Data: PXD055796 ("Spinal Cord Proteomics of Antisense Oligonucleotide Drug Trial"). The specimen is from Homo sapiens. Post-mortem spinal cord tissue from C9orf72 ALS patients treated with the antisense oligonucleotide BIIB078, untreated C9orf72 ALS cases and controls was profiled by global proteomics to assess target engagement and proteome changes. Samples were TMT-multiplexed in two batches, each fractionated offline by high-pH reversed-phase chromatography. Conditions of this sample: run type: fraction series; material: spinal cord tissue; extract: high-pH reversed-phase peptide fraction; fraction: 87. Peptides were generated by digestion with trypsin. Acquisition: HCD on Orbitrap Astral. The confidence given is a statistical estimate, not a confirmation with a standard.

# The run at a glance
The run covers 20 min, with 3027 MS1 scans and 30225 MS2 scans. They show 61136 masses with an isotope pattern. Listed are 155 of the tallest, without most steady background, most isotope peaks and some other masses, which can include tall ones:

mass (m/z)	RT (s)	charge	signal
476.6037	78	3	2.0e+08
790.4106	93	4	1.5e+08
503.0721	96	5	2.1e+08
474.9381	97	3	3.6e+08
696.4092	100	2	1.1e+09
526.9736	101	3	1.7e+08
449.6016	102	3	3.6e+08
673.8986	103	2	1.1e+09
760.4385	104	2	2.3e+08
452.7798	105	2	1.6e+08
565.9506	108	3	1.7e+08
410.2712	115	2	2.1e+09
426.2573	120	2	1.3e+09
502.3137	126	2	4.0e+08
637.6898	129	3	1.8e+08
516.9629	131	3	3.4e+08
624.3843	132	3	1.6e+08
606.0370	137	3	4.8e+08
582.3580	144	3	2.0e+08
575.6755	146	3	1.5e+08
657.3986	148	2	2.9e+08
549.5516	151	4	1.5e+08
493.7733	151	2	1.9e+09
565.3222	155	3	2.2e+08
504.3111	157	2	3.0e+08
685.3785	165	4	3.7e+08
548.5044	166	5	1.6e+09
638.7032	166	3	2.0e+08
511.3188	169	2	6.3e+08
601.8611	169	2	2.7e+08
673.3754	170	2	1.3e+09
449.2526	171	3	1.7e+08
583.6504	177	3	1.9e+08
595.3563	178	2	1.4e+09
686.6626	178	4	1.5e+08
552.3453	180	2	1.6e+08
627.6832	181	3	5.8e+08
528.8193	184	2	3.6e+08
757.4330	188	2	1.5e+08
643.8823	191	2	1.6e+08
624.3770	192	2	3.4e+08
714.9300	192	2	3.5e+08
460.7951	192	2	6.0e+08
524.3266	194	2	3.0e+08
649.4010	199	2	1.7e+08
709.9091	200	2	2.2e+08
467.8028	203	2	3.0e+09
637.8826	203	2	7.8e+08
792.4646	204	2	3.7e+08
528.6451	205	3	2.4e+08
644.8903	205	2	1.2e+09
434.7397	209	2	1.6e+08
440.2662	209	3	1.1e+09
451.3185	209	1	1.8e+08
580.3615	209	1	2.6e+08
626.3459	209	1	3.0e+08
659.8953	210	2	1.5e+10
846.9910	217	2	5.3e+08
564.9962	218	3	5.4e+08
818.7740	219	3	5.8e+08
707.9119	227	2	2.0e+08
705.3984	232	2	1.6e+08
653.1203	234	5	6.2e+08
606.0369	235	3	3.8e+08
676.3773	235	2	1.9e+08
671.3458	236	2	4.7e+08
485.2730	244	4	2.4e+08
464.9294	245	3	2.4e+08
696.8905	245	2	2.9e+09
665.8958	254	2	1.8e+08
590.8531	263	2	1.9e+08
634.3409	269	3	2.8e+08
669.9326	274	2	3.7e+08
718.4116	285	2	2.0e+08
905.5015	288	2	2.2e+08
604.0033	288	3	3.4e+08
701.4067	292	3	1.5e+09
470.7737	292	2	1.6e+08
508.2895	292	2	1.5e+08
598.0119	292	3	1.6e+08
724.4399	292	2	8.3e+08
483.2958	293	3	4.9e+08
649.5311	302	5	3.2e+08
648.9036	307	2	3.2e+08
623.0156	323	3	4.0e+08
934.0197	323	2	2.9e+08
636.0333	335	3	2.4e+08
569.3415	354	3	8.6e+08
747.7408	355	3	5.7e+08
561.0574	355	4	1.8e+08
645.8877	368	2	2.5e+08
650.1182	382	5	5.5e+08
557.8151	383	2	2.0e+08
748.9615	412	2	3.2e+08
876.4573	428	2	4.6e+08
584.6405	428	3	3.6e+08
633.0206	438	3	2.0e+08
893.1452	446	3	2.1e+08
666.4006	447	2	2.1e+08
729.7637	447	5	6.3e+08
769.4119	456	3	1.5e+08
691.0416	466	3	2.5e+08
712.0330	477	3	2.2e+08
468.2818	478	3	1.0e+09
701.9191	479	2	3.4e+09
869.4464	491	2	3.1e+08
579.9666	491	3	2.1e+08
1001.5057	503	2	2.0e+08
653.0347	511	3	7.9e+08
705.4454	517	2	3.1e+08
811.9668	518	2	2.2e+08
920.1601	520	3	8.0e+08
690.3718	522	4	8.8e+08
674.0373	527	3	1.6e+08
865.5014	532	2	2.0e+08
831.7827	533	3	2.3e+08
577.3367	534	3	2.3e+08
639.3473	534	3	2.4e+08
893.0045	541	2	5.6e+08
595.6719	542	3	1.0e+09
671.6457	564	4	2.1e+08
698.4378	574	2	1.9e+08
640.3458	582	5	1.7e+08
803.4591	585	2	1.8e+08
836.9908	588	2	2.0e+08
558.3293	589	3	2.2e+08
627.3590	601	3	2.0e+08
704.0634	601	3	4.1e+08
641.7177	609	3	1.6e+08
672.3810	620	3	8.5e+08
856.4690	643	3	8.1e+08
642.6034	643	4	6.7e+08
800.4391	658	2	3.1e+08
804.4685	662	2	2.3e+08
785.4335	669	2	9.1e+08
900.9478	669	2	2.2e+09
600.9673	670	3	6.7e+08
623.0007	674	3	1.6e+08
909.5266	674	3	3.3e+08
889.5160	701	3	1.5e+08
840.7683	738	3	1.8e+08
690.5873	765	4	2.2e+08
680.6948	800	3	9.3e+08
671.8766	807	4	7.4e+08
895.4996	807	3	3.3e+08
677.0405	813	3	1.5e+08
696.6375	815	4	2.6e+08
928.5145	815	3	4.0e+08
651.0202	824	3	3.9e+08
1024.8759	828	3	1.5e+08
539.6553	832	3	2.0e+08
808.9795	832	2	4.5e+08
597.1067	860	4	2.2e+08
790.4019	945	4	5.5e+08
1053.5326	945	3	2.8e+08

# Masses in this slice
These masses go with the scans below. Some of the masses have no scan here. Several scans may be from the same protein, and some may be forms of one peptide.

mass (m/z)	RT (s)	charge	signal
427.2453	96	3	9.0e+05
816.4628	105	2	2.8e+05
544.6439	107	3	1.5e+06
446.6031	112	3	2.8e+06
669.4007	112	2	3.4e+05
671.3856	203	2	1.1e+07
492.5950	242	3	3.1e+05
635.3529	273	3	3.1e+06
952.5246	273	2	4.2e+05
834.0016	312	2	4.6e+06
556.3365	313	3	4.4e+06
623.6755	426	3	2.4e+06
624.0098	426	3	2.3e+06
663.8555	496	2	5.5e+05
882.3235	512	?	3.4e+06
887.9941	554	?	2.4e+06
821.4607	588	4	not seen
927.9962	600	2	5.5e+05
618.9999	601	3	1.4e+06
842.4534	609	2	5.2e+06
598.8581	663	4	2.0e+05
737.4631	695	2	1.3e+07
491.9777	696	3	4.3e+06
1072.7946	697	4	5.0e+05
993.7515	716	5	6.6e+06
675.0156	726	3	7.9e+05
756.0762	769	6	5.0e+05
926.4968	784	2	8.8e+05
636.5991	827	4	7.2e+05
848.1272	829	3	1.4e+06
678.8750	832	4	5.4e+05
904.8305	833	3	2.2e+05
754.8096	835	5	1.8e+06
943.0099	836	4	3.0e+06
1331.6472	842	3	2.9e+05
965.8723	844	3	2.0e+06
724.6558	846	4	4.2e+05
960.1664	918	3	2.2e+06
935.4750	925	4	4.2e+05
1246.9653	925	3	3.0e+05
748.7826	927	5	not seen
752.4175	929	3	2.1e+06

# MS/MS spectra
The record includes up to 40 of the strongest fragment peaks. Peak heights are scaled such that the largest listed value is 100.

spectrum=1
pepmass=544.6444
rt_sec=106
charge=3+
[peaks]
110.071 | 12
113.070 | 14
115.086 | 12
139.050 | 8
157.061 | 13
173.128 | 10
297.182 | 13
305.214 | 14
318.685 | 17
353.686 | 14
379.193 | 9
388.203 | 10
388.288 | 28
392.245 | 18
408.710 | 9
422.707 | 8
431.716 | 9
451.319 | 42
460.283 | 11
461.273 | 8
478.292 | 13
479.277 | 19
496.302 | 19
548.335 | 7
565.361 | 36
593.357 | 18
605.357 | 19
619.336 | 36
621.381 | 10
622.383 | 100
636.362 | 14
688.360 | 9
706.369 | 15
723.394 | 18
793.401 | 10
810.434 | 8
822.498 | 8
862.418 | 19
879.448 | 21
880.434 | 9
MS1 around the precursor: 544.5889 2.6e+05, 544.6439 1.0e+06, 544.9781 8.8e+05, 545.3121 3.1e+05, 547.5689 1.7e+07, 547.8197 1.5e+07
Putative peptide: (tmtpro)-SSR(cit)SSSLGNK(tmtpro) (prob. 90%)
From: Serine/threonine-protein kinase WNK1 (WNK1, Q9H4A3)
Identified fragments: intact tag = 305.214 | b3^2 = 318.685 | b4-NH3^2 = 353.686 | b1 = 392.245 | y1 = 451.319 | b2 = 479.277 | y2-NH3 = 548.335 | y2 = 565.361 | y3-NH3 = 605.357 | b3-NH3 = 619.336 | y3 = 622.383 | b3 = 636.362 | b4-NH3 = 706.369 | b4 = 723.394 | b5-NH3 = 793.401 | y5 = 822.498 | b6-H2O = 879.448 | b6-NH3 = 880.434

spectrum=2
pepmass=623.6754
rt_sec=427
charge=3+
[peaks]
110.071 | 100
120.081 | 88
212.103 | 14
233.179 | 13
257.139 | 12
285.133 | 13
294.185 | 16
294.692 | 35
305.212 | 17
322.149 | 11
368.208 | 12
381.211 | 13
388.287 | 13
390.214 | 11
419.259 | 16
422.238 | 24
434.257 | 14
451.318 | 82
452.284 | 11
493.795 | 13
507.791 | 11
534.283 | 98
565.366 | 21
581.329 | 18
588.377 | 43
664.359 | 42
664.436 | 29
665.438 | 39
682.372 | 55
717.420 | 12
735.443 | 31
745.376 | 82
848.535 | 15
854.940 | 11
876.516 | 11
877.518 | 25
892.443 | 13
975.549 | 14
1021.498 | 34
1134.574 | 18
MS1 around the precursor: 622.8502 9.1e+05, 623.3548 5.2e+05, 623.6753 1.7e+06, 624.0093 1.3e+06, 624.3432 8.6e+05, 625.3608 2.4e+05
Putative peptide: (tmtpro)-NDPNFEIFHK(tmtpro) (prob. 99%)
From: Collagen alpha-1(XXVIII) chain (COL28A1, Q2UY09)
Identified fragments: imm(H) = 110.071 | imm(F) = 120.081 | int PN = 212.103 | int FH-CO = 257.139 | int FH = 285.133 | y2^2 = 294.692 | intact tag = 305.212 | b1 = 419.259 | y1 = 451.318 | b2 = 534.283 | y2 = 588.377 | y3 = 735.443 | b4 = 745.376 | y4 = 848.535 | b5 = 892.443 | b6 = 1021.498 | b7 = 1134.574

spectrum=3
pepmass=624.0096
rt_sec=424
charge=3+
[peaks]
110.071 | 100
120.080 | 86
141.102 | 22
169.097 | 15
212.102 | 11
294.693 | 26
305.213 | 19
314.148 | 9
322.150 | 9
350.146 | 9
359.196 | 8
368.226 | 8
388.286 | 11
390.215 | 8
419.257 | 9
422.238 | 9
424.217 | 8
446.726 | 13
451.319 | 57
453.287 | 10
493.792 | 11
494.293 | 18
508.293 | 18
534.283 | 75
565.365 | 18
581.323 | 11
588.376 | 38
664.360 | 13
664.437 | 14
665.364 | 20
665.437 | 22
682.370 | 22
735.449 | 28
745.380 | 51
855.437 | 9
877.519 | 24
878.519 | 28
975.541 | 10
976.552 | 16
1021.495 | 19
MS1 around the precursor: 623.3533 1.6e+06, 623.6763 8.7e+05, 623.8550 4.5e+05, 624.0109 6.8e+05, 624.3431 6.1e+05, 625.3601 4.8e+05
Putative peptide: (tmtpro)-NDPNFEIFHK(tmtpro) selected as M+1 (prob. 99%)
From: Collagen alpha-1(XXVIII) chain (COL28A1, Q2UY09)
Identified fragments: imm(H) = 110.071 | imm(F) = 120.080 | int PN = 212.102 | y2^2 = 294.693 | intact tag = 305.213 | y3^2 = 368.226 | b1 = 419.257 | y1 = 451.319 | b2 = 534.283 | y2 = 588.376 | y3 = 735.449 | b4 = 745.380 | b6 = 1021.495

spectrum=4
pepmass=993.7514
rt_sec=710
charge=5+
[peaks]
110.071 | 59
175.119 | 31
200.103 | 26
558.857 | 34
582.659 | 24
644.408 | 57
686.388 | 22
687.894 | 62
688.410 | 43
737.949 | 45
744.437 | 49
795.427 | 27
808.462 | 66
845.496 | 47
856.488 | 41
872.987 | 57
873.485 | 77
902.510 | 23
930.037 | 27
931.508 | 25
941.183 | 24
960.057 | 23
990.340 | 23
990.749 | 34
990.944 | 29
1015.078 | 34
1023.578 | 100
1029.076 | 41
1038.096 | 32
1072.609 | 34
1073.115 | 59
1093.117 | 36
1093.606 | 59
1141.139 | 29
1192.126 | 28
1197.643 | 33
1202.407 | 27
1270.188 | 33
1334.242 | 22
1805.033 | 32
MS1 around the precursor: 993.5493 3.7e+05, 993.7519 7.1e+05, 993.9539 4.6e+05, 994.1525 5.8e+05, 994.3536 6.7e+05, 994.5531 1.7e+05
Putative peptide: (tmtpro)-K(tmtpro)LHEEEIQELQAQIQEQHVQIDVDVSK(tmtpro)PDLTAALR selected as M+1 (prob. 90%)
From: Vimentin (VIM, P08670)
Identified fragments: imm(H) = 110.071 | y1 = 175.119 | int QA = 200.103 | b4^2 = 558.857 | y6 = 644.408 | b12^3 = 686.388 | b6^2 = 687.894 | y10^2 = 688.410 | y11^2 = 737.949 | b7^2 = 744.437 | b8^2 = 808.462 | y8 = 856.488 | b9^2 = 872.987 | b9^2 isotope = 873.485 | y14^2 = 902.510 | b12^2 = 1029.076 | y17^2 = 1072.609 | y17^2 isotope = 1073.115 | b13^2 = 1093.117 | y18^2 = 1141.139

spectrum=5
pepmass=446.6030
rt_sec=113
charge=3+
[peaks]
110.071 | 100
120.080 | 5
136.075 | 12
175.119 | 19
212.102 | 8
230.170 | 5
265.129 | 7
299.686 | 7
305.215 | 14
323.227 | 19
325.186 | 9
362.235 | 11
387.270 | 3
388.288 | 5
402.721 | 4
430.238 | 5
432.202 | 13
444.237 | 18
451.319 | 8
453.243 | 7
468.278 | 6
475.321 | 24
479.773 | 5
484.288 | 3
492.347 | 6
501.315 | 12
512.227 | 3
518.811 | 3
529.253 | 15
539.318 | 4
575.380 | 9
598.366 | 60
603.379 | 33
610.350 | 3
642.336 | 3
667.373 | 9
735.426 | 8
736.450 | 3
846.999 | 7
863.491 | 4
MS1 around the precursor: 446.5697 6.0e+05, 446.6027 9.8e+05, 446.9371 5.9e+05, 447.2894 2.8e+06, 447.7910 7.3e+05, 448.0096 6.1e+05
Putative peptide: (tmtpro)-GLQHPNIVR (prob. 99%)
From: Serine/threonine-protein kinase WNK1 (WNK1, Q9H4A3) (or a close relative)
Identified fragments: imm(H) = 110.071 | y1 = 175.119 | int PN = 212.102 | y5^2 = 299.686 | intact tag = 305.215 | int PNI = 325.186 | b1 = 362.235 | y3 = 387.270 | b2 = 475.321 | y4-NH3 = 484.288 | y4 = 501.315 | a3 = 575.380 | y5 = 598.366 | b3 = 603.379 | y6 = 735.426 | y7 = 863.491

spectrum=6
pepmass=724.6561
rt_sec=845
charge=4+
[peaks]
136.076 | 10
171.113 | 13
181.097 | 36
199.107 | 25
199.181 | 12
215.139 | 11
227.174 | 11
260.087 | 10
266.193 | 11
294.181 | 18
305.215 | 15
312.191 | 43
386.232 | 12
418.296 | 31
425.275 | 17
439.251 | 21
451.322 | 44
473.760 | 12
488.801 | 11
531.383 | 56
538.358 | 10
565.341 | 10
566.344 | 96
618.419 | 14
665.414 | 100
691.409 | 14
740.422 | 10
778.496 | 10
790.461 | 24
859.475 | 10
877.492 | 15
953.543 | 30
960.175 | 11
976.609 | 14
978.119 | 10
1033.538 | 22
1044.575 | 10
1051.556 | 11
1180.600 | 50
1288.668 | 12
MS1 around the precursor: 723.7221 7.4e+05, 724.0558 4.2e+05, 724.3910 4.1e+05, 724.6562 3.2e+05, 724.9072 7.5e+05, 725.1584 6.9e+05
Putative peptide: (tmtpro)-LISGDSSSEPTLLLSDPTLVDK(tmtpro) (prob. 99%)
From: Collagen alpha-1(XXVIII) chain (COL28A1, Q2UY09)
Identified fragments: int PT-CO = 171.113 | int PT-H2O = 181.097 | int PT = 199.107 | int LL-CO = 199.181 | int TL = 215.139 | int LL = 227.174 | int SGD = 260.087 | int PTL-H2O = 294.181 | intact tag = 305.215 | int PTL = 312.191 | b1 = 418.296 | int PTLL = 425.275 | y1 = 451.322 | y6^2 = 488.801 | b2 = 531.383 | int PTLLL = 538.358 | y2 = 566.344 | b3 = 618.419 | y3 = 665.414 | y4 = 778.496 | b5 = 790.461 | b6-H2O = 859.475 | b6 = 877.492 | y6 = 976.609 | b8-H2O = 1033.538 | y17-H2O^2 = 1044.575 | b8 = 1051.556 | b9 = 1180.600

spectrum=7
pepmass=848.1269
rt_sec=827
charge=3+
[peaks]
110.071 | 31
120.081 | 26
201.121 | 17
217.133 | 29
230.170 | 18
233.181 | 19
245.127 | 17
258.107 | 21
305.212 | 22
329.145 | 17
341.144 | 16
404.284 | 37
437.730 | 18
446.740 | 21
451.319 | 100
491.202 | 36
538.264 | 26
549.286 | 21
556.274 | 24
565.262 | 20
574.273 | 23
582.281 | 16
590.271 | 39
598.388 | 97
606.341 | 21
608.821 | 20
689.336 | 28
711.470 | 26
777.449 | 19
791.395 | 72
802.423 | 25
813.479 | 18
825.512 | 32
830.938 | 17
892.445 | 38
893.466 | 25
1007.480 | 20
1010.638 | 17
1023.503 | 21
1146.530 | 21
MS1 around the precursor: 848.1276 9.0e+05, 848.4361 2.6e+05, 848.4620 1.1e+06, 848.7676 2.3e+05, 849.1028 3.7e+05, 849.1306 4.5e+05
Putative peptide: (tmtpro)-EDNQTNR(cit)LQEALNLFK(tmtpro) (prob. 70%); alternatively (tmtpro)-EDNQTN(deam)RLQEALNLFK(tmtpro) (prob. 20%)
These differ only in where the modification sits.
From: Guanine nucleotide-binding protein G(s) subunit alpha isoforms short (GNAS, P63092)
Identified fragments, assuming the first: imm(F) = 120.081 | intact tag = 305.212 | int QEA = 329.145 | y1 = 451.319 | b2 = 549.286 | b7^2 = 582.281 | y2 = 598.388 | y3 = 711.470 | b4 = 791.395 | y4 = 825.512 | b5 = 892.445 | b7-NH3 = 1146.530

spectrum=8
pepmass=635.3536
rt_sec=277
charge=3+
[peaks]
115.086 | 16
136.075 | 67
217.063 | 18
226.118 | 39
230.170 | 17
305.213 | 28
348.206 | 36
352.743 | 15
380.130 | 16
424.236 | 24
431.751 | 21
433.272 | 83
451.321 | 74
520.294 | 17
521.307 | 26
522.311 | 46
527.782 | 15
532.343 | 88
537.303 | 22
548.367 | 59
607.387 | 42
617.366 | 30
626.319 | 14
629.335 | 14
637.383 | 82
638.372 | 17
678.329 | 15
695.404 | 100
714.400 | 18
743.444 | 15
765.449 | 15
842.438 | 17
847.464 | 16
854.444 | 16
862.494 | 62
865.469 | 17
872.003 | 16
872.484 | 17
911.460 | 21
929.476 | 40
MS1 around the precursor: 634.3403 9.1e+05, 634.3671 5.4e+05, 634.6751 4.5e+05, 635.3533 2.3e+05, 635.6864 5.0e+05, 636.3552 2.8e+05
Putative peptide: (tmtpro)-QVYM(ox)SLPQGEK(tmtpro) (prob. 99%)
From: Glutamine synthetase (GLUL, P15104)
Identified fragments: imm(Y) = 136.075 | int PQ = 226.118 | intact tag = 305.213 | y5^2 = 431.751 | b1 = 433.272 | y1 = 451.321 | b2 = 532.343 | y3 = 637.383 | b3 = 695.404 | y4 = 765.449 | b4 = 842.438 | y5 = 862.494 | b5-CH4SO = 865.469 | b5-H2O = 911.460 | b5 = 929.476

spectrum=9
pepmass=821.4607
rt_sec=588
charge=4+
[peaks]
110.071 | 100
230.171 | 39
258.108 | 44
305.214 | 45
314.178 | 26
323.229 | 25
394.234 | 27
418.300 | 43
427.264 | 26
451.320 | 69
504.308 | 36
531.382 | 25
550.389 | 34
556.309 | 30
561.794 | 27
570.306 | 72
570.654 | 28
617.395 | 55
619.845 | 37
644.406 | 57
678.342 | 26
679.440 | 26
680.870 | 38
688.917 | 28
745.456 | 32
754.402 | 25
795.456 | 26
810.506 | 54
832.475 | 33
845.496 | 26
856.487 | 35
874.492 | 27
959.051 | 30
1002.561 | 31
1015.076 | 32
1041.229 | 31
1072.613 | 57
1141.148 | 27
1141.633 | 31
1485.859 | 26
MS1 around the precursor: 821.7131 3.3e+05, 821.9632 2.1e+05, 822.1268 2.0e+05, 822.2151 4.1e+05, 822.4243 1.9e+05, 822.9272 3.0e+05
Putative peptide: (tmtpro)-AQIQEQHVQIDVDVSK(tmtpro)PDLTAALR (prob. 90%)
From: Vimentin (VIM, P08670)
Identified fragments: imm(H) = 110.071 | int QE = 258.108 | intact tag = 305.214 | b2 = 504.308 | b7-NH3^2 = 561.794 | b7^2 = 570.306 | b3 = 617.395 | b8^2 = 619.845 | y6 = 644.406 | b4 = 745.456 | y12^2 = 795.456 | y8 = 856.487 | b5 = 874.492 | y15^2 = 959.051 | b6 = 1002.561 | y17^2 = 1072.613 | y18^2 = 1141.148

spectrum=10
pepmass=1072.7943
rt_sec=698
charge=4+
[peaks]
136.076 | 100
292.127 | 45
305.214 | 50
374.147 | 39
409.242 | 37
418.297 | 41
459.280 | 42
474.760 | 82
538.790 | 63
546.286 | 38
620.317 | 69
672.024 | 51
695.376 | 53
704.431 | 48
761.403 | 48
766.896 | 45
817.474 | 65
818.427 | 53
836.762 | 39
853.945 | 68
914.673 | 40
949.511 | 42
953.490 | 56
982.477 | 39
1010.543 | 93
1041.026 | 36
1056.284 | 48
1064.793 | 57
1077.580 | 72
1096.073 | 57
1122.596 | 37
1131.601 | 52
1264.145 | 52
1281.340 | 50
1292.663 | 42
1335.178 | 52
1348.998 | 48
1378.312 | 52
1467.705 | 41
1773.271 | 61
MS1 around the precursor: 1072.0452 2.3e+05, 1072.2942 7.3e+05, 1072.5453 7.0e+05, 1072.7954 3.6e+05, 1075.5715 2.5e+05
Putative peptide: (tmtpro)-LAVDNMQYLGEGTYTATALQAANDMFEDARP(ox)GVK(tmtpro) selected as M+3 (prob. 45%); alternatively (tmtpro)-LAVDNMQYLGEGTYTATALQAANDM(ox)FEDARPGVK(tmtpro) selected as M+3 (prob. 10%)
These differ only in where the modification sits.
From: Collagen alpha-1(XXVIII) chain (COL28A1, Q2UY09), if the peptide is right
Identified fragments, assuming the first: imm(Y) = 136.076 | intact tag = 305.214 | b1 = 418.297 | b5 = 817.474

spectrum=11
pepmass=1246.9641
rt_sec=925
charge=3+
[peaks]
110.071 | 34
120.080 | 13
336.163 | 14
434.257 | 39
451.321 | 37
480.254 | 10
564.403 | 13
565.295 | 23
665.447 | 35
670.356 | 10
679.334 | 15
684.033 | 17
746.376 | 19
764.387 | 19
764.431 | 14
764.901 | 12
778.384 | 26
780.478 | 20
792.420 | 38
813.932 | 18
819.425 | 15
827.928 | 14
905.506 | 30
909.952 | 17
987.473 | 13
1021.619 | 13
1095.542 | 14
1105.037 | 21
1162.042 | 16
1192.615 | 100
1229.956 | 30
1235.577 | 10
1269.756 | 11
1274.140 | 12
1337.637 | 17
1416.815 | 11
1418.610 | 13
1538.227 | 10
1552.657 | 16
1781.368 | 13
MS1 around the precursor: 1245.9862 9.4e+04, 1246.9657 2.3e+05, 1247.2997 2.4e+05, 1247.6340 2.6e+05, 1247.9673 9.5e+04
Putative peptide: (tmtpro)-EMNLIATDPEHVYQFDDFFTLQDTLK(tmtpro) (prob. 99%)
From: Collagen alpha-1(XXVIII) chain (COL28A1, Q2UY09)
Identified fragments: imm(H) = 110.071 | imm(F) = 120.080 | b1 = 434.257 | y1 = 451.321 | y2 = 564.403 | b2 = 565.295 | y3 = 665.447 | b3 = 679.334 | a4 = 764.431 | b11^2 = 778.384 | y4 = 780.478 | b4 = 792.420 | b12^2 = 827.928 | b5 = 905.506 | y6 = 1021.619 | b16-H2O^2 = 1095.542 | b17^2 = 1162.042 | b8 = 1192.615 | b18^2 = 1235.577 | y18^2 = 1274.140 | y9 = 1416.815

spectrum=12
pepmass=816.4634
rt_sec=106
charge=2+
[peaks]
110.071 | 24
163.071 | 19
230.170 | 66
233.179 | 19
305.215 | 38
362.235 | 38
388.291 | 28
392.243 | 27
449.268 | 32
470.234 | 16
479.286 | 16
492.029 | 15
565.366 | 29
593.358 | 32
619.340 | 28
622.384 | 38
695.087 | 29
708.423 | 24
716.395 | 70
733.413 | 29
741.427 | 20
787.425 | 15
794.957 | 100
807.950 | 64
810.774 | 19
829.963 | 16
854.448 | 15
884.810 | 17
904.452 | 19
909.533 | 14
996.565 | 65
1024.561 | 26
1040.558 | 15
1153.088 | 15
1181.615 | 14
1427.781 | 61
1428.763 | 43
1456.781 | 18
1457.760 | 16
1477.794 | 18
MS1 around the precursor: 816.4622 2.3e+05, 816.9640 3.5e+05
The same neutral mass as scan 1, in a different charge state and at about the same time. Recurring here: scan 1's b1, b2, y2 and y3.
Putative peptide: (tmtpro)-SSR(cit)SSSLGNK(tmtpro) (prob. 90%)
From: Serine/threonine-protein kinase WNK1 (WNK1, Q9H4A3)
Identified fragments: intact tag = 305.215 | b1 = 392.243 | b2 = 479.286 | y2 = 565.366 | b3-NH3 = 619.340 | y3 = 622.384 | precursor-NH3^2 = 807.950 | y6 = 909.533 | y7 = 996.565 | b9 = 1181.615

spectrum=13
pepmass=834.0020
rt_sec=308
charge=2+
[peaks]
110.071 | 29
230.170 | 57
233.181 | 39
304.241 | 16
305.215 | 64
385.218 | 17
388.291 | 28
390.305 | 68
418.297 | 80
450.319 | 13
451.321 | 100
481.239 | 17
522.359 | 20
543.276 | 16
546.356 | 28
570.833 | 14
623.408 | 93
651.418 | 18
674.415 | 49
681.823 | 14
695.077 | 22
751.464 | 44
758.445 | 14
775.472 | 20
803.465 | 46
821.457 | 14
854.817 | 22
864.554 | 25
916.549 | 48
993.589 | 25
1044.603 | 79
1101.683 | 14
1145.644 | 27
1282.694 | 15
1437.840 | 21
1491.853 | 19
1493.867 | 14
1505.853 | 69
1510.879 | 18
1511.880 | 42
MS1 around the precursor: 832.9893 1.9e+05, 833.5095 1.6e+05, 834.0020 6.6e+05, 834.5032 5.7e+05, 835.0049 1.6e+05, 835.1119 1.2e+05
Putative peptide: (tmtpro)-IQQELQTAK(tmtpro) (prob. 99%)
From: Charged multivesicular body protein 4a (CHMP4A, Q9BY43)
Identified fragments: intact tag = 305.215 | a1 = 390.305 | b1 = 418.297 | y1 = 451.321 | y2 = 522.359 | b2 = 546.356 | y3 = 623.408 | b3 = 674.415 | y4 = 751.464 | b4 = 803.465 | y5 = 864.554 | b5 = 916.549 | y6 = 993.589 | b6 = 1044.603 | b7 = 1145.644

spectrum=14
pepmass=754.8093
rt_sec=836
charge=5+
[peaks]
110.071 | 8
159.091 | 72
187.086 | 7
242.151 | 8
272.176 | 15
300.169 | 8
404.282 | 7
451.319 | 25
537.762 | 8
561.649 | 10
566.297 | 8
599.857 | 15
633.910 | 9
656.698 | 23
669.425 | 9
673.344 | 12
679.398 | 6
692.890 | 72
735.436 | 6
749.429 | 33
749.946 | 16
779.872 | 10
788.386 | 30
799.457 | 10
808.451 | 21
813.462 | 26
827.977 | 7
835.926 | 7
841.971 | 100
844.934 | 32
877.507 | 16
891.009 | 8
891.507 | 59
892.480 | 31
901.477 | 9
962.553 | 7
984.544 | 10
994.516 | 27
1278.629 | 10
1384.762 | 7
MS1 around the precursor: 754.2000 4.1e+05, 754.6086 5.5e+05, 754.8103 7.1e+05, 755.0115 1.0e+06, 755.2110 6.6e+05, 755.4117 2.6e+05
Putative peptide: (tmtpro)-VVVRPVEDGEIQGVWLLTEVDHWNNEK(tmtpro) selected as M+1 (prob. 99%)
From: Tumor protein p63-regulated gene 1-like protein (TPRG1L, Q5T0D9)
Identified fragments: imm(H) = 110.071 | imm(W) = 159.091 | int IQ = 242.151 | int WL-CO = 272.176 | int WL = 300.169 | b1 = 404.282 | y1 = 451.319 | y6^2 = 566.297 | b8^2 = 599.857 | y8^2 = 673.344 | b10^2 = 692.890 | b11^2 = 749.429 | y10-NH3^2 = 779.872 | y10^2 = 788.386 | y4 = 808.451 | b12^2 = 813.462 | y11-H2O^2 = 835.926 | b13^2 = 841.971 | y11^2 = 844.934 | b14^2 = 891.507 | y12^2 = 901.477 | b15^2 = 984.544 | y5 = 994.516 | b10 = 1384.762

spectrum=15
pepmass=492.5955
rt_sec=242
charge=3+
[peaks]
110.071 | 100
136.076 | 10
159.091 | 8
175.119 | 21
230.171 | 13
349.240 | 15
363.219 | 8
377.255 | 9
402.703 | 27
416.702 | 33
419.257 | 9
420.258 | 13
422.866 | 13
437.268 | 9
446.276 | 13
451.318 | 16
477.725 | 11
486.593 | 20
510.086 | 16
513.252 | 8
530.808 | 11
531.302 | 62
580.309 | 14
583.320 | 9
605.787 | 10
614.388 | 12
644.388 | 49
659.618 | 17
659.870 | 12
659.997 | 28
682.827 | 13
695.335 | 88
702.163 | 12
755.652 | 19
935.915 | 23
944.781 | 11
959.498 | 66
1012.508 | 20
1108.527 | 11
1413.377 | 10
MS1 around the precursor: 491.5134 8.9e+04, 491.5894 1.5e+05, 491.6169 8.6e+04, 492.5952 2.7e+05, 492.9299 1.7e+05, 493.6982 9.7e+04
Putative peptide: (tmtpro)-SMGDHLWVAR (prob. 99%)
From: Glutamine synthetase (GLUL, P15104)
Identified fragments: imm(H) = 110.071 | imm(W) = 159.091 | y1 = 175.119 | b5^2 = 416.702 | precursor-H2O^3 = 486.593 | y4 = 531.302 | b3 = 580.309 | y5 = 644.388 | b4 = 695.335

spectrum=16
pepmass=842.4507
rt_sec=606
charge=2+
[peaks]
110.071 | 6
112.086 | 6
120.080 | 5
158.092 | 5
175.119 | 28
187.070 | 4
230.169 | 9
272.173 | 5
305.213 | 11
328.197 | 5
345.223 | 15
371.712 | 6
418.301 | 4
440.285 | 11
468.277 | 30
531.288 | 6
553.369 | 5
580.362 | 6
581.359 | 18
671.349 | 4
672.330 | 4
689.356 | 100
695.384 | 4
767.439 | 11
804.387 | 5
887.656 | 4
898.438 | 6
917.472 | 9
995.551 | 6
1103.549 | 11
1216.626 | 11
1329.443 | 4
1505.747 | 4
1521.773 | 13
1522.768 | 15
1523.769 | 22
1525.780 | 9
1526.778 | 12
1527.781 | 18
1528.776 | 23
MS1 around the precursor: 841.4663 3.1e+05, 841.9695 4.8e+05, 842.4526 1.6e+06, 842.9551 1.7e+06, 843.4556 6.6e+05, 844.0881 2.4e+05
Putative peptide: (tmtpro)-YIWIDGTGEGLR (prob. 99%)
From: Glutamine synthetase (GLUL, P15104)
Identified fragments: imm(R-NH3) = 112.086 | y1-NH3 = 158.092 | y1 = 175.119 | int GE = 187.070 | intact tag = 305.213 | y3-NH3 = 328.197 | y3 = 345.223 | a1 = 440.285 | b1 = 468.277 | y5 = 531.288 | a2 = 553.369 | b2 = 581.359 | y7-H2O = 671.349 | y7-NH3 = 672.330 | y7 = 689.356 | b3 = 767.439 | y8 = 804.387 | y9 = 917.472 | b5 = 995.551 | y10 = 1103.549 | y11 = 1216.626

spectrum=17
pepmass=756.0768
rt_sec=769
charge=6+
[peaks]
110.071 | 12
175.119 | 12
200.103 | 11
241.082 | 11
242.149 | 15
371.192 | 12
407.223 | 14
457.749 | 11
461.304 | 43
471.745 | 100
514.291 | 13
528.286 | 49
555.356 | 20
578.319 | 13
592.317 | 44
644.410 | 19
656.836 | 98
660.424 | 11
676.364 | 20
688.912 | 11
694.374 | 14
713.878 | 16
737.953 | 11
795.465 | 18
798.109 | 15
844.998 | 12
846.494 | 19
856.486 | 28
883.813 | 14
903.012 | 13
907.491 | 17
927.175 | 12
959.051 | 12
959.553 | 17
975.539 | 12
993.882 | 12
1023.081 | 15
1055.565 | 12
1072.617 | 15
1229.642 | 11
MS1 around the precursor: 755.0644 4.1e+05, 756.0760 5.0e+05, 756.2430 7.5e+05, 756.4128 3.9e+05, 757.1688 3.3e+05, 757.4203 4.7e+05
Relative to scan 9, the neutral mass is about 1248.60 Da heavier. Recurring here: that scan's y6, y8, y12^2, y15^2 and y17^2.
Putative peptide: (tmtpro)-LHEEEIQELQAQIQEQHVQIDVDVSK(tmtpro)PDLTAALR (prob. 90%)
From: Vimentin (VIM, P08670)
Identified fragments: imm(H) = 110.071 | y1 = 175.119 | int QA = 200.103 | int IQ = 242.149 | int EIQ = 371.192 | b4^2 = 407.223 | b5^2 = 471.745 | y5-NH3 = 514.291 | b6^2 = 528.286 | b2 = 555.356 | b7^2 = 592.317 | y6 = 644.410 | b8^2 = 656.836 | y11^2 = 737.953 | y12^2 = 795.465 | y13^2 = 844.998 | y8 = 856.486 | y22^3 = 927.175 | y15^2 = 959.051 | y15^2 isotope = 959.553 | y16^2 = 1023.081 | b6 = 1055.565 | y17^2 = 1072.617

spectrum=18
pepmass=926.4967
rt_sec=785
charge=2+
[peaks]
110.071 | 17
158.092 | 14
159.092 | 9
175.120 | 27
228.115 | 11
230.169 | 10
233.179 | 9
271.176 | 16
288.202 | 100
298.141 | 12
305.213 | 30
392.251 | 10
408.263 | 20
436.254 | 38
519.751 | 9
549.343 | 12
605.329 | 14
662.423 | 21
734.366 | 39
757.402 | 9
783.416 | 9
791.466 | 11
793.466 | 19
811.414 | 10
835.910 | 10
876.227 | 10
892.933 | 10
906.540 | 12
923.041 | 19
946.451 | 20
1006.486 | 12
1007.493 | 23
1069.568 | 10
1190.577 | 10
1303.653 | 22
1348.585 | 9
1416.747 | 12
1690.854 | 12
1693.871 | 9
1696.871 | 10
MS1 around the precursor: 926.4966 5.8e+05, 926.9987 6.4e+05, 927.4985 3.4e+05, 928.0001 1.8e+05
Putative peptide: (tmtpro)-MIIMLPDETTDLR (prob. 99%)
From: Serpin B6 (SERPINB6, P35237)
Identified fragments: y1-NH3 = 158.092 | y1 = 175.120 | y2-NH3 = 271.176 | y2 = 288.202 | intact tag = 305.213 | a1 = 408.263 | b1 = 436.254 | b2 = 549.343 | y5 = 605.329 | b3 = 662.423 | y6 = 734.366 | b4 = 793.466 | b5 = 906.540 | y8 = 946.451 | y10 = 1190.577 | y11 = 1303.653 | y12 = 1416.747

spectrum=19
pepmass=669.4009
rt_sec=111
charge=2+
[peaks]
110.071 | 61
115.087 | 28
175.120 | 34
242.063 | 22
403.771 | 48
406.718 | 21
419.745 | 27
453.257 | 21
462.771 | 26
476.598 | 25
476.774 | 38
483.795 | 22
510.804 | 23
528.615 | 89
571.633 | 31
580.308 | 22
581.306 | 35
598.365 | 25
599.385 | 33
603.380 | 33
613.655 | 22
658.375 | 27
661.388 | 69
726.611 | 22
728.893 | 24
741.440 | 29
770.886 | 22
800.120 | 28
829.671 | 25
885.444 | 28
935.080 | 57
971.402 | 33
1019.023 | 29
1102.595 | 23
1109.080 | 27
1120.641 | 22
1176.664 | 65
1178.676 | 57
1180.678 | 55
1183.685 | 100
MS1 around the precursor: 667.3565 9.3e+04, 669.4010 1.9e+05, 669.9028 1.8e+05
The same neutral mass as scan 5, at another charge and at about the same time. Shared peaks include scan 5's b3, y1 and y5.
Putative peptide: (tmtpro)-GLQHPNIVR (prob. 90%)
From: Serine/threonine-protein kinase WNK1 (WNK1, Q9H4A3) (or a close relative)
Identified fragments: imm(H) = 110.071 | y1 = 175.120 | y5 = 598.365 | b3 = 603.380

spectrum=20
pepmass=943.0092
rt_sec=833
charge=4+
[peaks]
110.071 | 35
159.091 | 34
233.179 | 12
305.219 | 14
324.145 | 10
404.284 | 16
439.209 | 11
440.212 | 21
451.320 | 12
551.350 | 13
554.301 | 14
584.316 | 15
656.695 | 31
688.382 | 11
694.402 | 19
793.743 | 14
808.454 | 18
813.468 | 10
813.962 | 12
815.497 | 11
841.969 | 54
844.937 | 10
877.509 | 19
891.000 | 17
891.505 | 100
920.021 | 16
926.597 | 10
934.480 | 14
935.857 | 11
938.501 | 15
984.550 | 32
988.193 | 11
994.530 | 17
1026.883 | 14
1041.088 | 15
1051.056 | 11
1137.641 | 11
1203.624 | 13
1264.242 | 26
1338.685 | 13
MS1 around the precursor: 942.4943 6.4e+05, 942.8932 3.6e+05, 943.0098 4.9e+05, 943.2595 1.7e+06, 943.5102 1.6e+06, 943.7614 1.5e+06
Putative peptide: (tmtpro)-VVVRPVEDGEIQGVWLLTEVDHWNNEK(tmtpro) (prob. 90%)
From: Tumor protein p63-regulated gene 1-like protein (TPRG1L, Q5T0D9)
Identified fragments: imm(H) = 110.071 | imm(W) = 159.091 | int HW = 324.145 | b1 = 404.284 | y1 = 451.320 | y3 = 694.402 | y4 = 808.454 | b12^2 = 813.468 | b12^2 isotope = 813.962 | b13^2 = 841.969 | y11^2 = 844.937 | b14^2 = 891.505 | precursor-H2O^4 = 938.501 | b15^2 = 984.550 | y5 = 994.530 | b16^2 = 1041.088

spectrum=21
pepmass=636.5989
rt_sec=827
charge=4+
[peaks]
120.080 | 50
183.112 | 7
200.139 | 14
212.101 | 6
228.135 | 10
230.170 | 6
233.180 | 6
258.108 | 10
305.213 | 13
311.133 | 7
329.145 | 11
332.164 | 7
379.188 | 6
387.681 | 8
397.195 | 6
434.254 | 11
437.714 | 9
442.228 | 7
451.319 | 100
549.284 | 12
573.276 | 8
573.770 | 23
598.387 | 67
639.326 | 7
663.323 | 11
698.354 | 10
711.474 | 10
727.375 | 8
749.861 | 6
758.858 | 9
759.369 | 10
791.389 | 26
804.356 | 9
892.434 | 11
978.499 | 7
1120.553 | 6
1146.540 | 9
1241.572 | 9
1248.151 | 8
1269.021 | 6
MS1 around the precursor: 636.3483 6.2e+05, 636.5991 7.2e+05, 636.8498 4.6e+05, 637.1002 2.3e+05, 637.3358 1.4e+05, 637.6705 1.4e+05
Putative peptide: (tmtpro)-EDNQTN(deam)RLQEALNLFK(tmtpro) selected as M+1 (prob. 45%); alternatively (tmtpro)-EDNQTNRLQEALN(deam)LFK(tmtpro) selected as M+1 (prob. 30%); alternatively (tmtpro)-EDNQTNRLQ(deam)EALNLFK(tmtpro) selected as M+1 (prob. 10%)
From: Guanine nucleotide-binding protein G(s) subunit alpha isoforms short (GNAS, P63092)
Identified fragments, assuming the first: imm(F) = 120.080 | int LN-CO = 200.139 | int LN = 228.135 | int QE = 258.108 | intact tag = 305.213 | int QEA-H2O = 311.133 | int QEA = 329.145 | b1 = 434.254 | int LQEA = 442.228 | y1 = 451.319 | b2 = 549.284 | b7-H2O^2 = 573.276 | b7-NH3^2 = 573.770 | y2 = 598.387 | b3 = 663.323 | y3 = 711.474 | b10-NH3^2 = 758.858 | b4 = 791.389 | b5 = 892.434 | b7-NH3 = 1146.540

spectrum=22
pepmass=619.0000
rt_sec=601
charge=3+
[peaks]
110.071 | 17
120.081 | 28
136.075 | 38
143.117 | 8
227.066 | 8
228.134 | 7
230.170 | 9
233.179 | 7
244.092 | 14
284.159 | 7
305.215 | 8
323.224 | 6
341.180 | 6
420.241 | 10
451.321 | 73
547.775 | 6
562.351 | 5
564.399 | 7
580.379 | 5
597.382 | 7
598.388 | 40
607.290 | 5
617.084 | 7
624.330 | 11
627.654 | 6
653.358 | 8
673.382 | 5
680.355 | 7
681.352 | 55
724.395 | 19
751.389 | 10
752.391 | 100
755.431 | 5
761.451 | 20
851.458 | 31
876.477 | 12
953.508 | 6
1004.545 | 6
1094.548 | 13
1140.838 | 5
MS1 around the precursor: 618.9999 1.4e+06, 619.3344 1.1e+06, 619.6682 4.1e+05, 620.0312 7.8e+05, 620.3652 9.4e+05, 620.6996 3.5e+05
Putative peptide: (tmtpro)-DFGGAVQDYFK(tmtpro) (prob. 99%)
From: tRNA (guanine(6)-N(2))-methyltransferase THUMP3 (THUMPD3, Q9BV44)
Identified fragments: imm(F) = 120.081 | imm(Y) = 136.075 | int VQ = 228.134 | int QD = 244.092 | intact tag = 305.215 | b1 = 420.241 | y1 = 451.321 | y2-H2O = 580.379 | y2 = 598.388 | b3 = 624.330 | a4 = 653.358 | b4 = 681.352 | a5 = 724.395 | b5 = 752.391 | y3 = 761.451 | b6 = 851.458 | y4 = 876.477 | y5 = 1004.545 | b8 = 1094.548

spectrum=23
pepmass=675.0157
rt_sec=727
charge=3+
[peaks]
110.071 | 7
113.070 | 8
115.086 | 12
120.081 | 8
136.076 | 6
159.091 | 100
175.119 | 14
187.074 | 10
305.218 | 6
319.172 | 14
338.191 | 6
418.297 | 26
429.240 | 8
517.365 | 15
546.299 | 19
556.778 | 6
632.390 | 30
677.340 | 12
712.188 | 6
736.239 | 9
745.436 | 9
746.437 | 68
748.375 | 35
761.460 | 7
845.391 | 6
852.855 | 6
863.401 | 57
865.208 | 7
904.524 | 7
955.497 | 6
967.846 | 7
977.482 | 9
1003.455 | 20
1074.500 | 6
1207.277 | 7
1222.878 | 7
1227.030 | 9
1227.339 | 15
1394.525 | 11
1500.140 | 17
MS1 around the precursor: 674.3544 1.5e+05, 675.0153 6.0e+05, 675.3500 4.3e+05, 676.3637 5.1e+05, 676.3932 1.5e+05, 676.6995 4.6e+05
Putative peptide: (tmtpro)-LVDNWARDAMNLSGR selected as M+1 (prob. 65%); alternatively (tmtpro)-LVDN(deam)WARDAMNLSGR (prob. 25%)
The extra dalton could be deamidation or an isotope peak.
From: Serine/threonine-protein kinase WNK1 (WNK1, Q9H4A3)
Identified fragments, assuming the first: imm(W) = 159.091 | y1 = 175.119 | y3 = 319.172 | b1 = 418.297 | b2 = 517.365 | y5 = 546.299 | b3 = 632.390 | y6 = 677.340 | b4 = 746.437 | y7 = 748.375 | y8-H2O = 845.391 | y8 = 863.401

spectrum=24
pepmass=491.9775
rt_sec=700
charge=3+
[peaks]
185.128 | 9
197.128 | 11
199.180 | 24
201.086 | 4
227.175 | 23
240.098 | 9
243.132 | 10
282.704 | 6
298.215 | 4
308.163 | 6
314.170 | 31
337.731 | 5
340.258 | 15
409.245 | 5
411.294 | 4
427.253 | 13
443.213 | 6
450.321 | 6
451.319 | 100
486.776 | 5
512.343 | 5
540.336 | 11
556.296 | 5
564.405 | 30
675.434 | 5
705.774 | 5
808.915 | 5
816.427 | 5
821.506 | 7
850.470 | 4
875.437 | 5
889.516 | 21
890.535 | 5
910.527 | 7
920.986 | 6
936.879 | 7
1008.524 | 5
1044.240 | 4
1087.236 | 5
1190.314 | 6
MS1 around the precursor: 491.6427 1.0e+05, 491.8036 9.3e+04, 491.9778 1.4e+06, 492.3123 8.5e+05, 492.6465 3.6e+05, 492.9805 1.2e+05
Putative peptide: ILLAELEQLK(tmtpro) (prob. 99%)
From: Vimentin (VIM, P08670)
Identified fragments: int LA = 185.128 | a2 = 199.180 | int AE = 201.086 | b2 = 227.175 | int EL = 243.132 | y2^2 = 282.704 | int LAE = 314.170 | b3 = 340.258 | b4 = 411.294 | int LLAE = 427.253 | int AELE = 443.213 | y1 = 451.319 | a5 = 512.343 | b5 = 540.336 | y2 = 564.405 | y3-NH3 = 675.434 | y4 = 821.506 | b8 = 910.527

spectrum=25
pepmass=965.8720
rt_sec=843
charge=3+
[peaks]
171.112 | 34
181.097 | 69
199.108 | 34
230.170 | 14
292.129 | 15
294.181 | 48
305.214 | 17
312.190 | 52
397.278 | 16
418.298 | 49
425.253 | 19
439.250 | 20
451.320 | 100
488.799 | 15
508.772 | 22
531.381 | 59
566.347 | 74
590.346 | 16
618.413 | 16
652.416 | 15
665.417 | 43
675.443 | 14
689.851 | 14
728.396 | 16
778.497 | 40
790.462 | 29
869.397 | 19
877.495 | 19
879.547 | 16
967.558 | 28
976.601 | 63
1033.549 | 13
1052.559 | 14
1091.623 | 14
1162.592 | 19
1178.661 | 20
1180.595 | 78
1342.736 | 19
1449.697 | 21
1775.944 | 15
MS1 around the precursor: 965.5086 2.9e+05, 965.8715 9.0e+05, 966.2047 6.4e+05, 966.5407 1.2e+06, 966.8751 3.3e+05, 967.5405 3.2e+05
Same neutral mass as scan 6, at another charge and at about the same time. Recurring here: scan 6's b6, b9, y1, y2, y3, y4, y6 and y6^2.
Putative peptide: (tmtpro)-LISGDSSSEPTLLLSDPTLVDK(tmtpro) (prob. 99%)
From: Collagen alpha-1(XXVIII) chain (COL28A1, Q2UY09)
Identified fragments: int PT-CO = 171.112 | int PT-H2O = 181.097 | int PT = 199.108 | int PTL-H2O = 294.181 | intact tag = 305.214 | int PTL = 312.190 | b1 = 418.298 | y1 = 451.320 | y6^2 = 488.799 | b2 = 531.381 | y2 = 566.347 | b3 = 618.413 | y3 = 665.417 | b4 = 675.443 | y4 = 778.497 | b5 = 790.462 | b6 = 877.495 | y5 = 879.547 | y6 = 976.601 | b8-H2O = 1033.549 | y7 = 1091.623 | b9-H2O = 1162.592 | y8 = 1178.661 | b9 = 1180.595

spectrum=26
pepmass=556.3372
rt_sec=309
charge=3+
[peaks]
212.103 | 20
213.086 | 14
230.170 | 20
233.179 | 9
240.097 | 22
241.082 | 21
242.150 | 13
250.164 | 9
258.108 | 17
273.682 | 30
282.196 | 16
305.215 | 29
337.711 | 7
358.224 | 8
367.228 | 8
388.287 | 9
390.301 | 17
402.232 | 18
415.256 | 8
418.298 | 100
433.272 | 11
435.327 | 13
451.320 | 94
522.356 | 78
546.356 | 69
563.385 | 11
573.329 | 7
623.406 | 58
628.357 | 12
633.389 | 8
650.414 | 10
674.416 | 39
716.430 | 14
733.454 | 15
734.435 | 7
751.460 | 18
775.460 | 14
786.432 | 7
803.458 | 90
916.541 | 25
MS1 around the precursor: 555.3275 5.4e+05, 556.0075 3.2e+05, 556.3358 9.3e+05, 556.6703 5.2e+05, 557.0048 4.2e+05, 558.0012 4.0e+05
Same neutral mass as scan 13, at another charge and at about the same time. The peaks in common include scan 13's b2, b3, b4, b5, y1, y2, y3 and y4.
Putative peptide: (tmtpro)-IQQELQTAK(tmtpro) (prob. 99%)
From: Charged multivesicular body protein 4a (CHMP4A, Q9BY43)
Identified fragments: int QE-H2O = 240.097 | int LQ = 242.150 | int QE = 258.108 | intact tag = 305.215 | y4-H2O^2 = 367.228 | a1 = 390.301 | b1 = 418.298 | y1 = 451.320 | y2 = 522.356 | b2 = 546.356 | y3 = 623.406 | b3 = 674.416 | y4-H2O = 733.454 | y4-NH3 = 734.435 | y4 = 751.460 | a4 = 775.460 | b4-NH3 = 786.432 | b4 = 803.458 | b5 = 916.541

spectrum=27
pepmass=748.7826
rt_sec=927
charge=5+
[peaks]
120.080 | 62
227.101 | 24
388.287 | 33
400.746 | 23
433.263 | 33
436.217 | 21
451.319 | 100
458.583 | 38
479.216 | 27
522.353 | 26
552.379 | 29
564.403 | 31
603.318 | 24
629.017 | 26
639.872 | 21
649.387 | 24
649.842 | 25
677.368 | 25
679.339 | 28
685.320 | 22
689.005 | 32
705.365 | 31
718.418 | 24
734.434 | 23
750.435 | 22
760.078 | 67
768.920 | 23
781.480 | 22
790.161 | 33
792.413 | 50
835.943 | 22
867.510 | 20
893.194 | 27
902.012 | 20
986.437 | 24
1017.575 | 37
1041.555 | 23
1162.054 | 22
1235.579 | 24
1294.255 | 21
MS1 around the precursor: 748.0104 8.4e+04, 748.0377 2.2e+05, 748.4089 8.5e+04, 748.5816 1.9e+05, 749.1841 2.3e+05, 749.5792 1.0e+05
Putative peptide: (tmtpro)-EMNLIATDPEHVYQFDDFFTLQDTLK(tmtpro) selected as M+1 (prob. 60%)
From: Collagen alpha-1(XXVIII) chain (COL28A1, Q2UY09), if the peptide is right
Identified fragments: imm(F) = 120.080 | y1 = 451.319 | y2 = 564.403 | b3 = 679.339 | b17^2 = 1162.054 | b18^2 = 1235.579

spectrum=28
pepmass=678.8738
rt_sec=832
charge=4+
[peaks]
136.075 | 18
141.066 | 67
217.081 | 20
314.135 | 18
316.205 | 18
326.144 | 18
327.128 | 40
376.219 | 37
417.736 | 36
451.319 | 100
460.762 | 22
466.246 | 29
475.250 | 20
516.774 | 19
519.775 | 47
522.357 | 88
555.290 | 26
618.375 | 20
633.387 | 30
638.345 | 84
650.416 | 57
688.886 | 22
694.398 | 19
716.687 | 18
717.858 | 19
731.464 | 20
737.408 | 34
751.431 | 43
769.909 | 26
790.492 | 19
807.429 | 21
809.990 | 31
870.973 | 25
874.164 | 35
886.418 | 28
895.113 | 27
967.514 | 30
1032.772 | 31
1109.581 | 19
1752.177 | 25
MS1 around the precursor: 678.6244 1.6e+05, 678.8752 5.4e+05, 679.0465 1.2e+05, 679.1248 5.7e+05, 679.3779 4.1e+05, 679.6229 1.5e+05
Putative peptide: (tmtpro)-FADLSEAANRNNDALRQAK(tmtpro) (prob. 90%)
From: Vimentin (VIM, P08670)
Identified fragments: y1 = 451.319 | y2 = 522.357 | y3-NH3 = 633.387 | b3 = 638.345 | y3 = 650.416 | b4 = 751.431 | b6 = 967.514 | b8 = 1109.581

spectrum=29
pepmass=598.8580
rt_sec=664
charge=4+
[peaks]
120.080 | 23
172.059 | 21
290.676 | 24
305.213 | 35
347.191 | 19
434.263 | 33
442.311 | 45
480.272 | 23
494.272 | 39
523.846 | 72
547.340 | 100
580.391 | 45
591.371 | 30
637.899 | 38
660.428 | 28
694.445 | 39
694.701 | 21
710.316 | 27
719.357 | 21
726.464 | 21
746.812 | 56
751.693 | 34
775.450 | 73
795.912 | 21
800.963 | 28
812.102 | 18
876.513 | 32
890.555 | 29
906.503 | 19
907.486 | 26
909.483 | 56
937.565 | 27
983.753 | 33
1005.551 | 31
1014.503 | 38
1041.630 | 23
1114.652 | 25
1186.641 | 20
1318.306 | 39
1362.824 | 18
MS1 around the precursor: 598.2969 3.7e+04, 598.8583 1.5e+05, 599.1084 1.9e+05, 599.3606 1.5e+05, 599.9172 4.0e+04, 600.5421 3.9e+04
Putative peptide: (tmtpro)-ELLDTELDLYK(tmtpro)K(tmtpro) (prob. 99%)
From: RNA-binding protein 26 (RBM26, Q5T8P6)
Identified fragments: intact tag = 305.213 | b1 = 434.263 | y2^2 = 442.311 | y3^2 = 523.846 | b2 = 547.340 | y4^2 = 580.391 | y5^2 = 637.899 | b3 = 660.428 | y6^2 = 694.445 | b4 = 775.450 | y8-NH3^2 = 800.963 | b5 = 876.513 | b6 = 1005.551

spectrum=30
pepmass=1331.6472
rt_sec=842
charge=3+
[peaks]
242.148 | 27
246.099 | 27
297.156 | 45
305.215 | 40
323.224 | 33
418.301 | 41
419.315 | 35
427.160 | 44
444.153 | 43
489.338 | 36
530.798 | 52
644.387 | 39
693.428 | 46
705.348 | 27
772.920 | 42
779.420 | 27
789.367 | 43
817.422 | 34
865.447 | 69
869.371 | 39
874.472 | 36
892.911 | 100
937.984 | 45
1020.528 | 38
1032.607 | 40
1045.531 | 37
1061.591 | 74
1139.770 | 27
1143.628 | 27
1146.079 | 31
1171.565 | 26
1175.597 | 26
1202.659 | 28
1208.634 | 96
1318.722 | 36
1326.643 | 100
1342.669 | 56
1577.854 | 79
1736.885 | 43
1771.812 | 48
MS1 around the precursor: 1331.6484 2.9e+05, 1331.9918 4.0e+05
Putative peptide: (tmtpro)-IAGTNAEVM(ox)PAQWEFQIGPC(cam)EGISMGDHLWVAR selected as M+2 (prob. 40%); alternatively (tmtpro)-IAGTNAEVMP(ox)AQWEFQIGPC(cam)EGISMGDHLWVAR selected as M+2 (prob. 5%); alternatively (tmtpro)-IAGTN(deam)AEVM(ox)PAQWEFQIGPC(cam)EGISMGDHLWVAR selected as M+1 (prob. 5%)
From: Glutamine synthetase (GLUL, P15104), if the peptide is right
Identified fragments, assuming the first: intact tag = 305.215 | b1 = 418.301 | b2 = 489.338 | y5 = 644.387 | y16^2 = 892.911 | b9-CH4SO = 1143.628 | y10 = 1171.565

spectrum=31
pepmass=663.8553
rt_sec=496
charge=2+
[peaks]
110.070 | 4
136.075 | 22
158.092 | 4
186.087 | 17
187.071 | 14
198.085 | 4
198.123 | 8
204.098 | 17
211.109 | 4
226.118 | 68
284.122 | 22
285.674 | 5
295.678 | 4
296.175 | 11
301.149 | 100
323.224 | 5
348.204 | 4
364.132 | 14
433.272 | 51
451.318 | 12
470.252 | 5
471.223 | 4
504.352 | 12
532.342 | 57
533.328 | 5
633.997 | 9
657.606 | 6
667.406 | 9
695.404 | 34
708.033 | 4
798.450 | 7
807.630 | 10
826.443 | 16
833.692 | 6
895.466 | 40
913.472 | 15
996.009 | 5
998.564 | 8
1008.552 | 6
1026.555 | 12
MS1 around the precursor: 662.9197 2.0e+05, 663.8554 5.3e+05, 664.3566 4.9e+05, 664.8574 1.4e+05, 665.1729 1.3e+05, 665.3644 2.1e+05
Relative to scan 8, the neutral mass is about 577.34 Da lighter. Shared peaks include that scan's b1, b2 and b3.
Putative peptide: (tmtpro)-QVYMSLPQG (prob. 99%)
From: Glutamine synthetase (GLUL, P15104)
Identified fragments: imm(Y) = 136.075 | y2-H2O = 186.087 | y2-NH3 = 187.071 | int PQ-CO = 198.123 | y2 = 204.098 | int PQ = 226.118 | y3-NH3 = 284.122 | y3 = 301.149 | b1 = 433.272 | b2 = 532.342 | a3 = 667.406 | b3 = 695.404 | a4 = 798.450 | b4 = 826.443 | b5-H2O = 895.466 | b5 = 913.472 | a6 = 998.564 | b6-H2O = 1008.552 | b6 = 1026.555

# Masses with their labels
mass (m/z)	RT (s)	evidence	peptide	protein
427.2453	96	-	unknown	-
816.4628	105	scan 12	(tmtpro)-SSR(cit)SSSLGNK(tmtpro)	WNK1
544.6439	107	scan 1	(tmtpro)-SSR(cit)SSSLGNK(tmtpro)	WNK1
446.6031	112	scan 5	(tmtpro)-GLQHPNIVR	WNK1 (or a close relative)
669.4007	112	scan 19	(tmtpro)-GLQHPNIVR	WNK1 (or a close relative)
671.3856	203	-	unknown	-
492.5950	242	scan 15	(tmtpro)-SMGDHLWVAR	GLUL
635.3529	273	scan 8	(tmtpro)-QVYM(ox)SLPQGEK(tmtpro)	GLUL
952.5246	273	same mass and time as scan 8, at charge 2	(tmtpro)-QVYM(ox)SLPQGEK(tmtpro)	GLUL
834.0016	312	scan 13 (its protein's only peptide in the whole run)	(tmtpro)-IQQELQTAK(tmtpro)	CHMP4A (rests on one peptide)
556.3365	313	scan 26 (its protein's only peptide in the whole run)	(tmtpro)-IQQELQTAK(tmtpro)	CHMP4A (rests on one peptide)
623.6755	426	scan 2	(tmtpro)-NDPNFEIFHK(tmtpro)	COL28A1
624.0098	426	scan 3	(tmtpro)-NDPNFEIFHK(tmtpro) selected as M+1	COL28A1
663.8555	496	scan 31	(tmtpro)-QVYMSLPQG	GLUL
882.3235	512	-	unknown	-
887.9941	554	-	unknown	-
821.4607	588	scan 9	(tmtpro)-AQIQEQHVQIDVDVSK(tmtpro)PDLTAALR	VIM
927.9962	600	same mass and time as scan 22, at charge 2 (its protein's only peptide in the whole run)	(tmtpro)-DFGGAVQDYFK(tmtpro)	THUMPD3 (rests on one peptide)
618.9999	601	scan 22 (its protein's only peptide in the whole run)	(tmtpro)-DFGGAVQDYFK(tmtpro)	THUMPD3 (rests on one peptide)
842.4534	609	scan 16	(tmtpro)-YIWIDGTGEGLR	GLUL
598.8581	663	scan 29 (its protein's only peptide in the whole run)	(tmtpro)-ELLDTELDLYK(tmtpro)K(tmtpro)	RBM26 (rests on one peptide)
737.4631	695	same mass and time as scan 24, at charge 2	ILLAELEQLK(tmtpro)	VIM
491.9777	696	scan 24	ILLAELEQLK(tmtpro)	VIM
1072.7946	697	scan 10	(tmtpro)-LAVDNMQYLGEGTYTATALQAANDMFEDARP(ox)GVK(tmtpro) selected as M+3 (only a guess)	COL28A1, if the peptide is right
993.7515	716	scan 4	(tmtpro)-K(tmtpro)LHEEEIQELQAQIQEQHVQIDVDVSK(tmtpro)PDLTAALR selected as M+1	VIM
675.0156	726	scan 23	(tmtpro)-LVDNWARDAMNLSGR selected as M+1 (uncertain)	WNK1
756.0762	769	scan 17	(tmtpro)-LHEEEIQELQAQIQEQHVQIDVDVSK(tmtpro)PDLTAALR	VIM
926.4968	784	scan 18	(tmtpro)-MIIMLPDETTDLR	SERPINB6
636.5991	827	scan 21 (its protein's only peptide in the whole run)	(tmtpro)-EDNQTN(deam)RLQEALNLFK(tmtpro) selected as M+1 (uncertain)	GNAS (rests on one peptide)
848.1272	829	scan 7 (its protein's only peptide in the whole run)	(tmtpro)-EDNQTNR(cit)LQEALNLFK(tmtpro) (site uncertain)	GNAS (rests on one peptide)
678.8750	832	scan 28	(tmtpro)-FADLSEAANRNNDALRQAK(tmtpro)	VIM
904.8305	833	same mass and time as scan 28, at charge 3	(tmtpro)-FADLSEAANRNNDALRQAK(tmtpro)	VIM
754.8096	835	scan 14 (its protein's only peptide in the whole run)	(tmtpro)-VVVRPVEDGEIQGVWLLTEVDHWNNEK(tmtpro) selected as M+1	TPRG1L (rests on one peptide)
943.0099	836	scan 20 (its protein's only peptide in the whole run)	(tmtpro)-VVVRPVEDGEIQGVWLLTEVDHWNNEK(tmtpro)	TPRG1L (rests on one peptide)
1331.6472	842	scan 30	(tmtpro)-IAGTNAEVM(ox)PAQWEFQIGPC(cam)EGISMGDHLWVAR selected as M+2 (only a guess)	GLUL, if the peptide is right
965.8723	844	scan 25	(tmtpro)-LISGDSSSEPTLLLSDPTLVDK(tmtpro)	COL28A1
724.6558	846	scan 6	(tmtpro)-LISGDSSSEPTLLLSDPTLVDK(tmtpro)	COL28A1
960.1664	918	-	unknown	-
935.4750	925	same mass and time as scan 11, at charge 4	(tmtpro)-EMNLIATDPEHVYQFDDFFTLQDTLK(tmtpro)	COL28A1
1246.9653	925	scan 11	(tmtpro)-EMNLIATDPEHVYQFDDFFTLQDTLK(tmtpro)	COL28A1
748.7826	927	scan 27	(tmtpro)-EMNLIATDPEHVYQFDDFFTLQDTLK(tmtpro) selected as M+1 (uncertain)	COL28A1, if the peptide is right
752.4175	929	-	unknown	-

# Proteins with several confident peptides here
- Scans 1, 5, 12, 19 and 23: 3 peptides of Serine/threonine-protein kinase WNK1 (WNK1, Q9H4A3). These scans cover residues 274-282, 2135-2144 and 2253-2267 of its 2382 residues. 1 of the peptides could also come from a close relative.
- Scans 2, 3, 6, 11 and 25: 3 peptides of Collagen alpha-1(XXVIII) chain (COL28A1, Q2UY09). These scans cover residues 201-222 and 938-973 of its 1125 residues. Scans 10 and 27 may belong here too.
- Scans 4, 9, 17, 24 and 28: 5 peptides of Vimentin (VIM, P08670). These scans cover residues 130-139, 236-270 and 295-313 of its 466 residues.
- Scans 8, 15, 16 and 31: 4 peptides of Glutamine synthetase (GLUL, P15104). These scans cover residues 15-25, 30-41 and 213-222 of its 373 residues. Scan 30 may belong here too.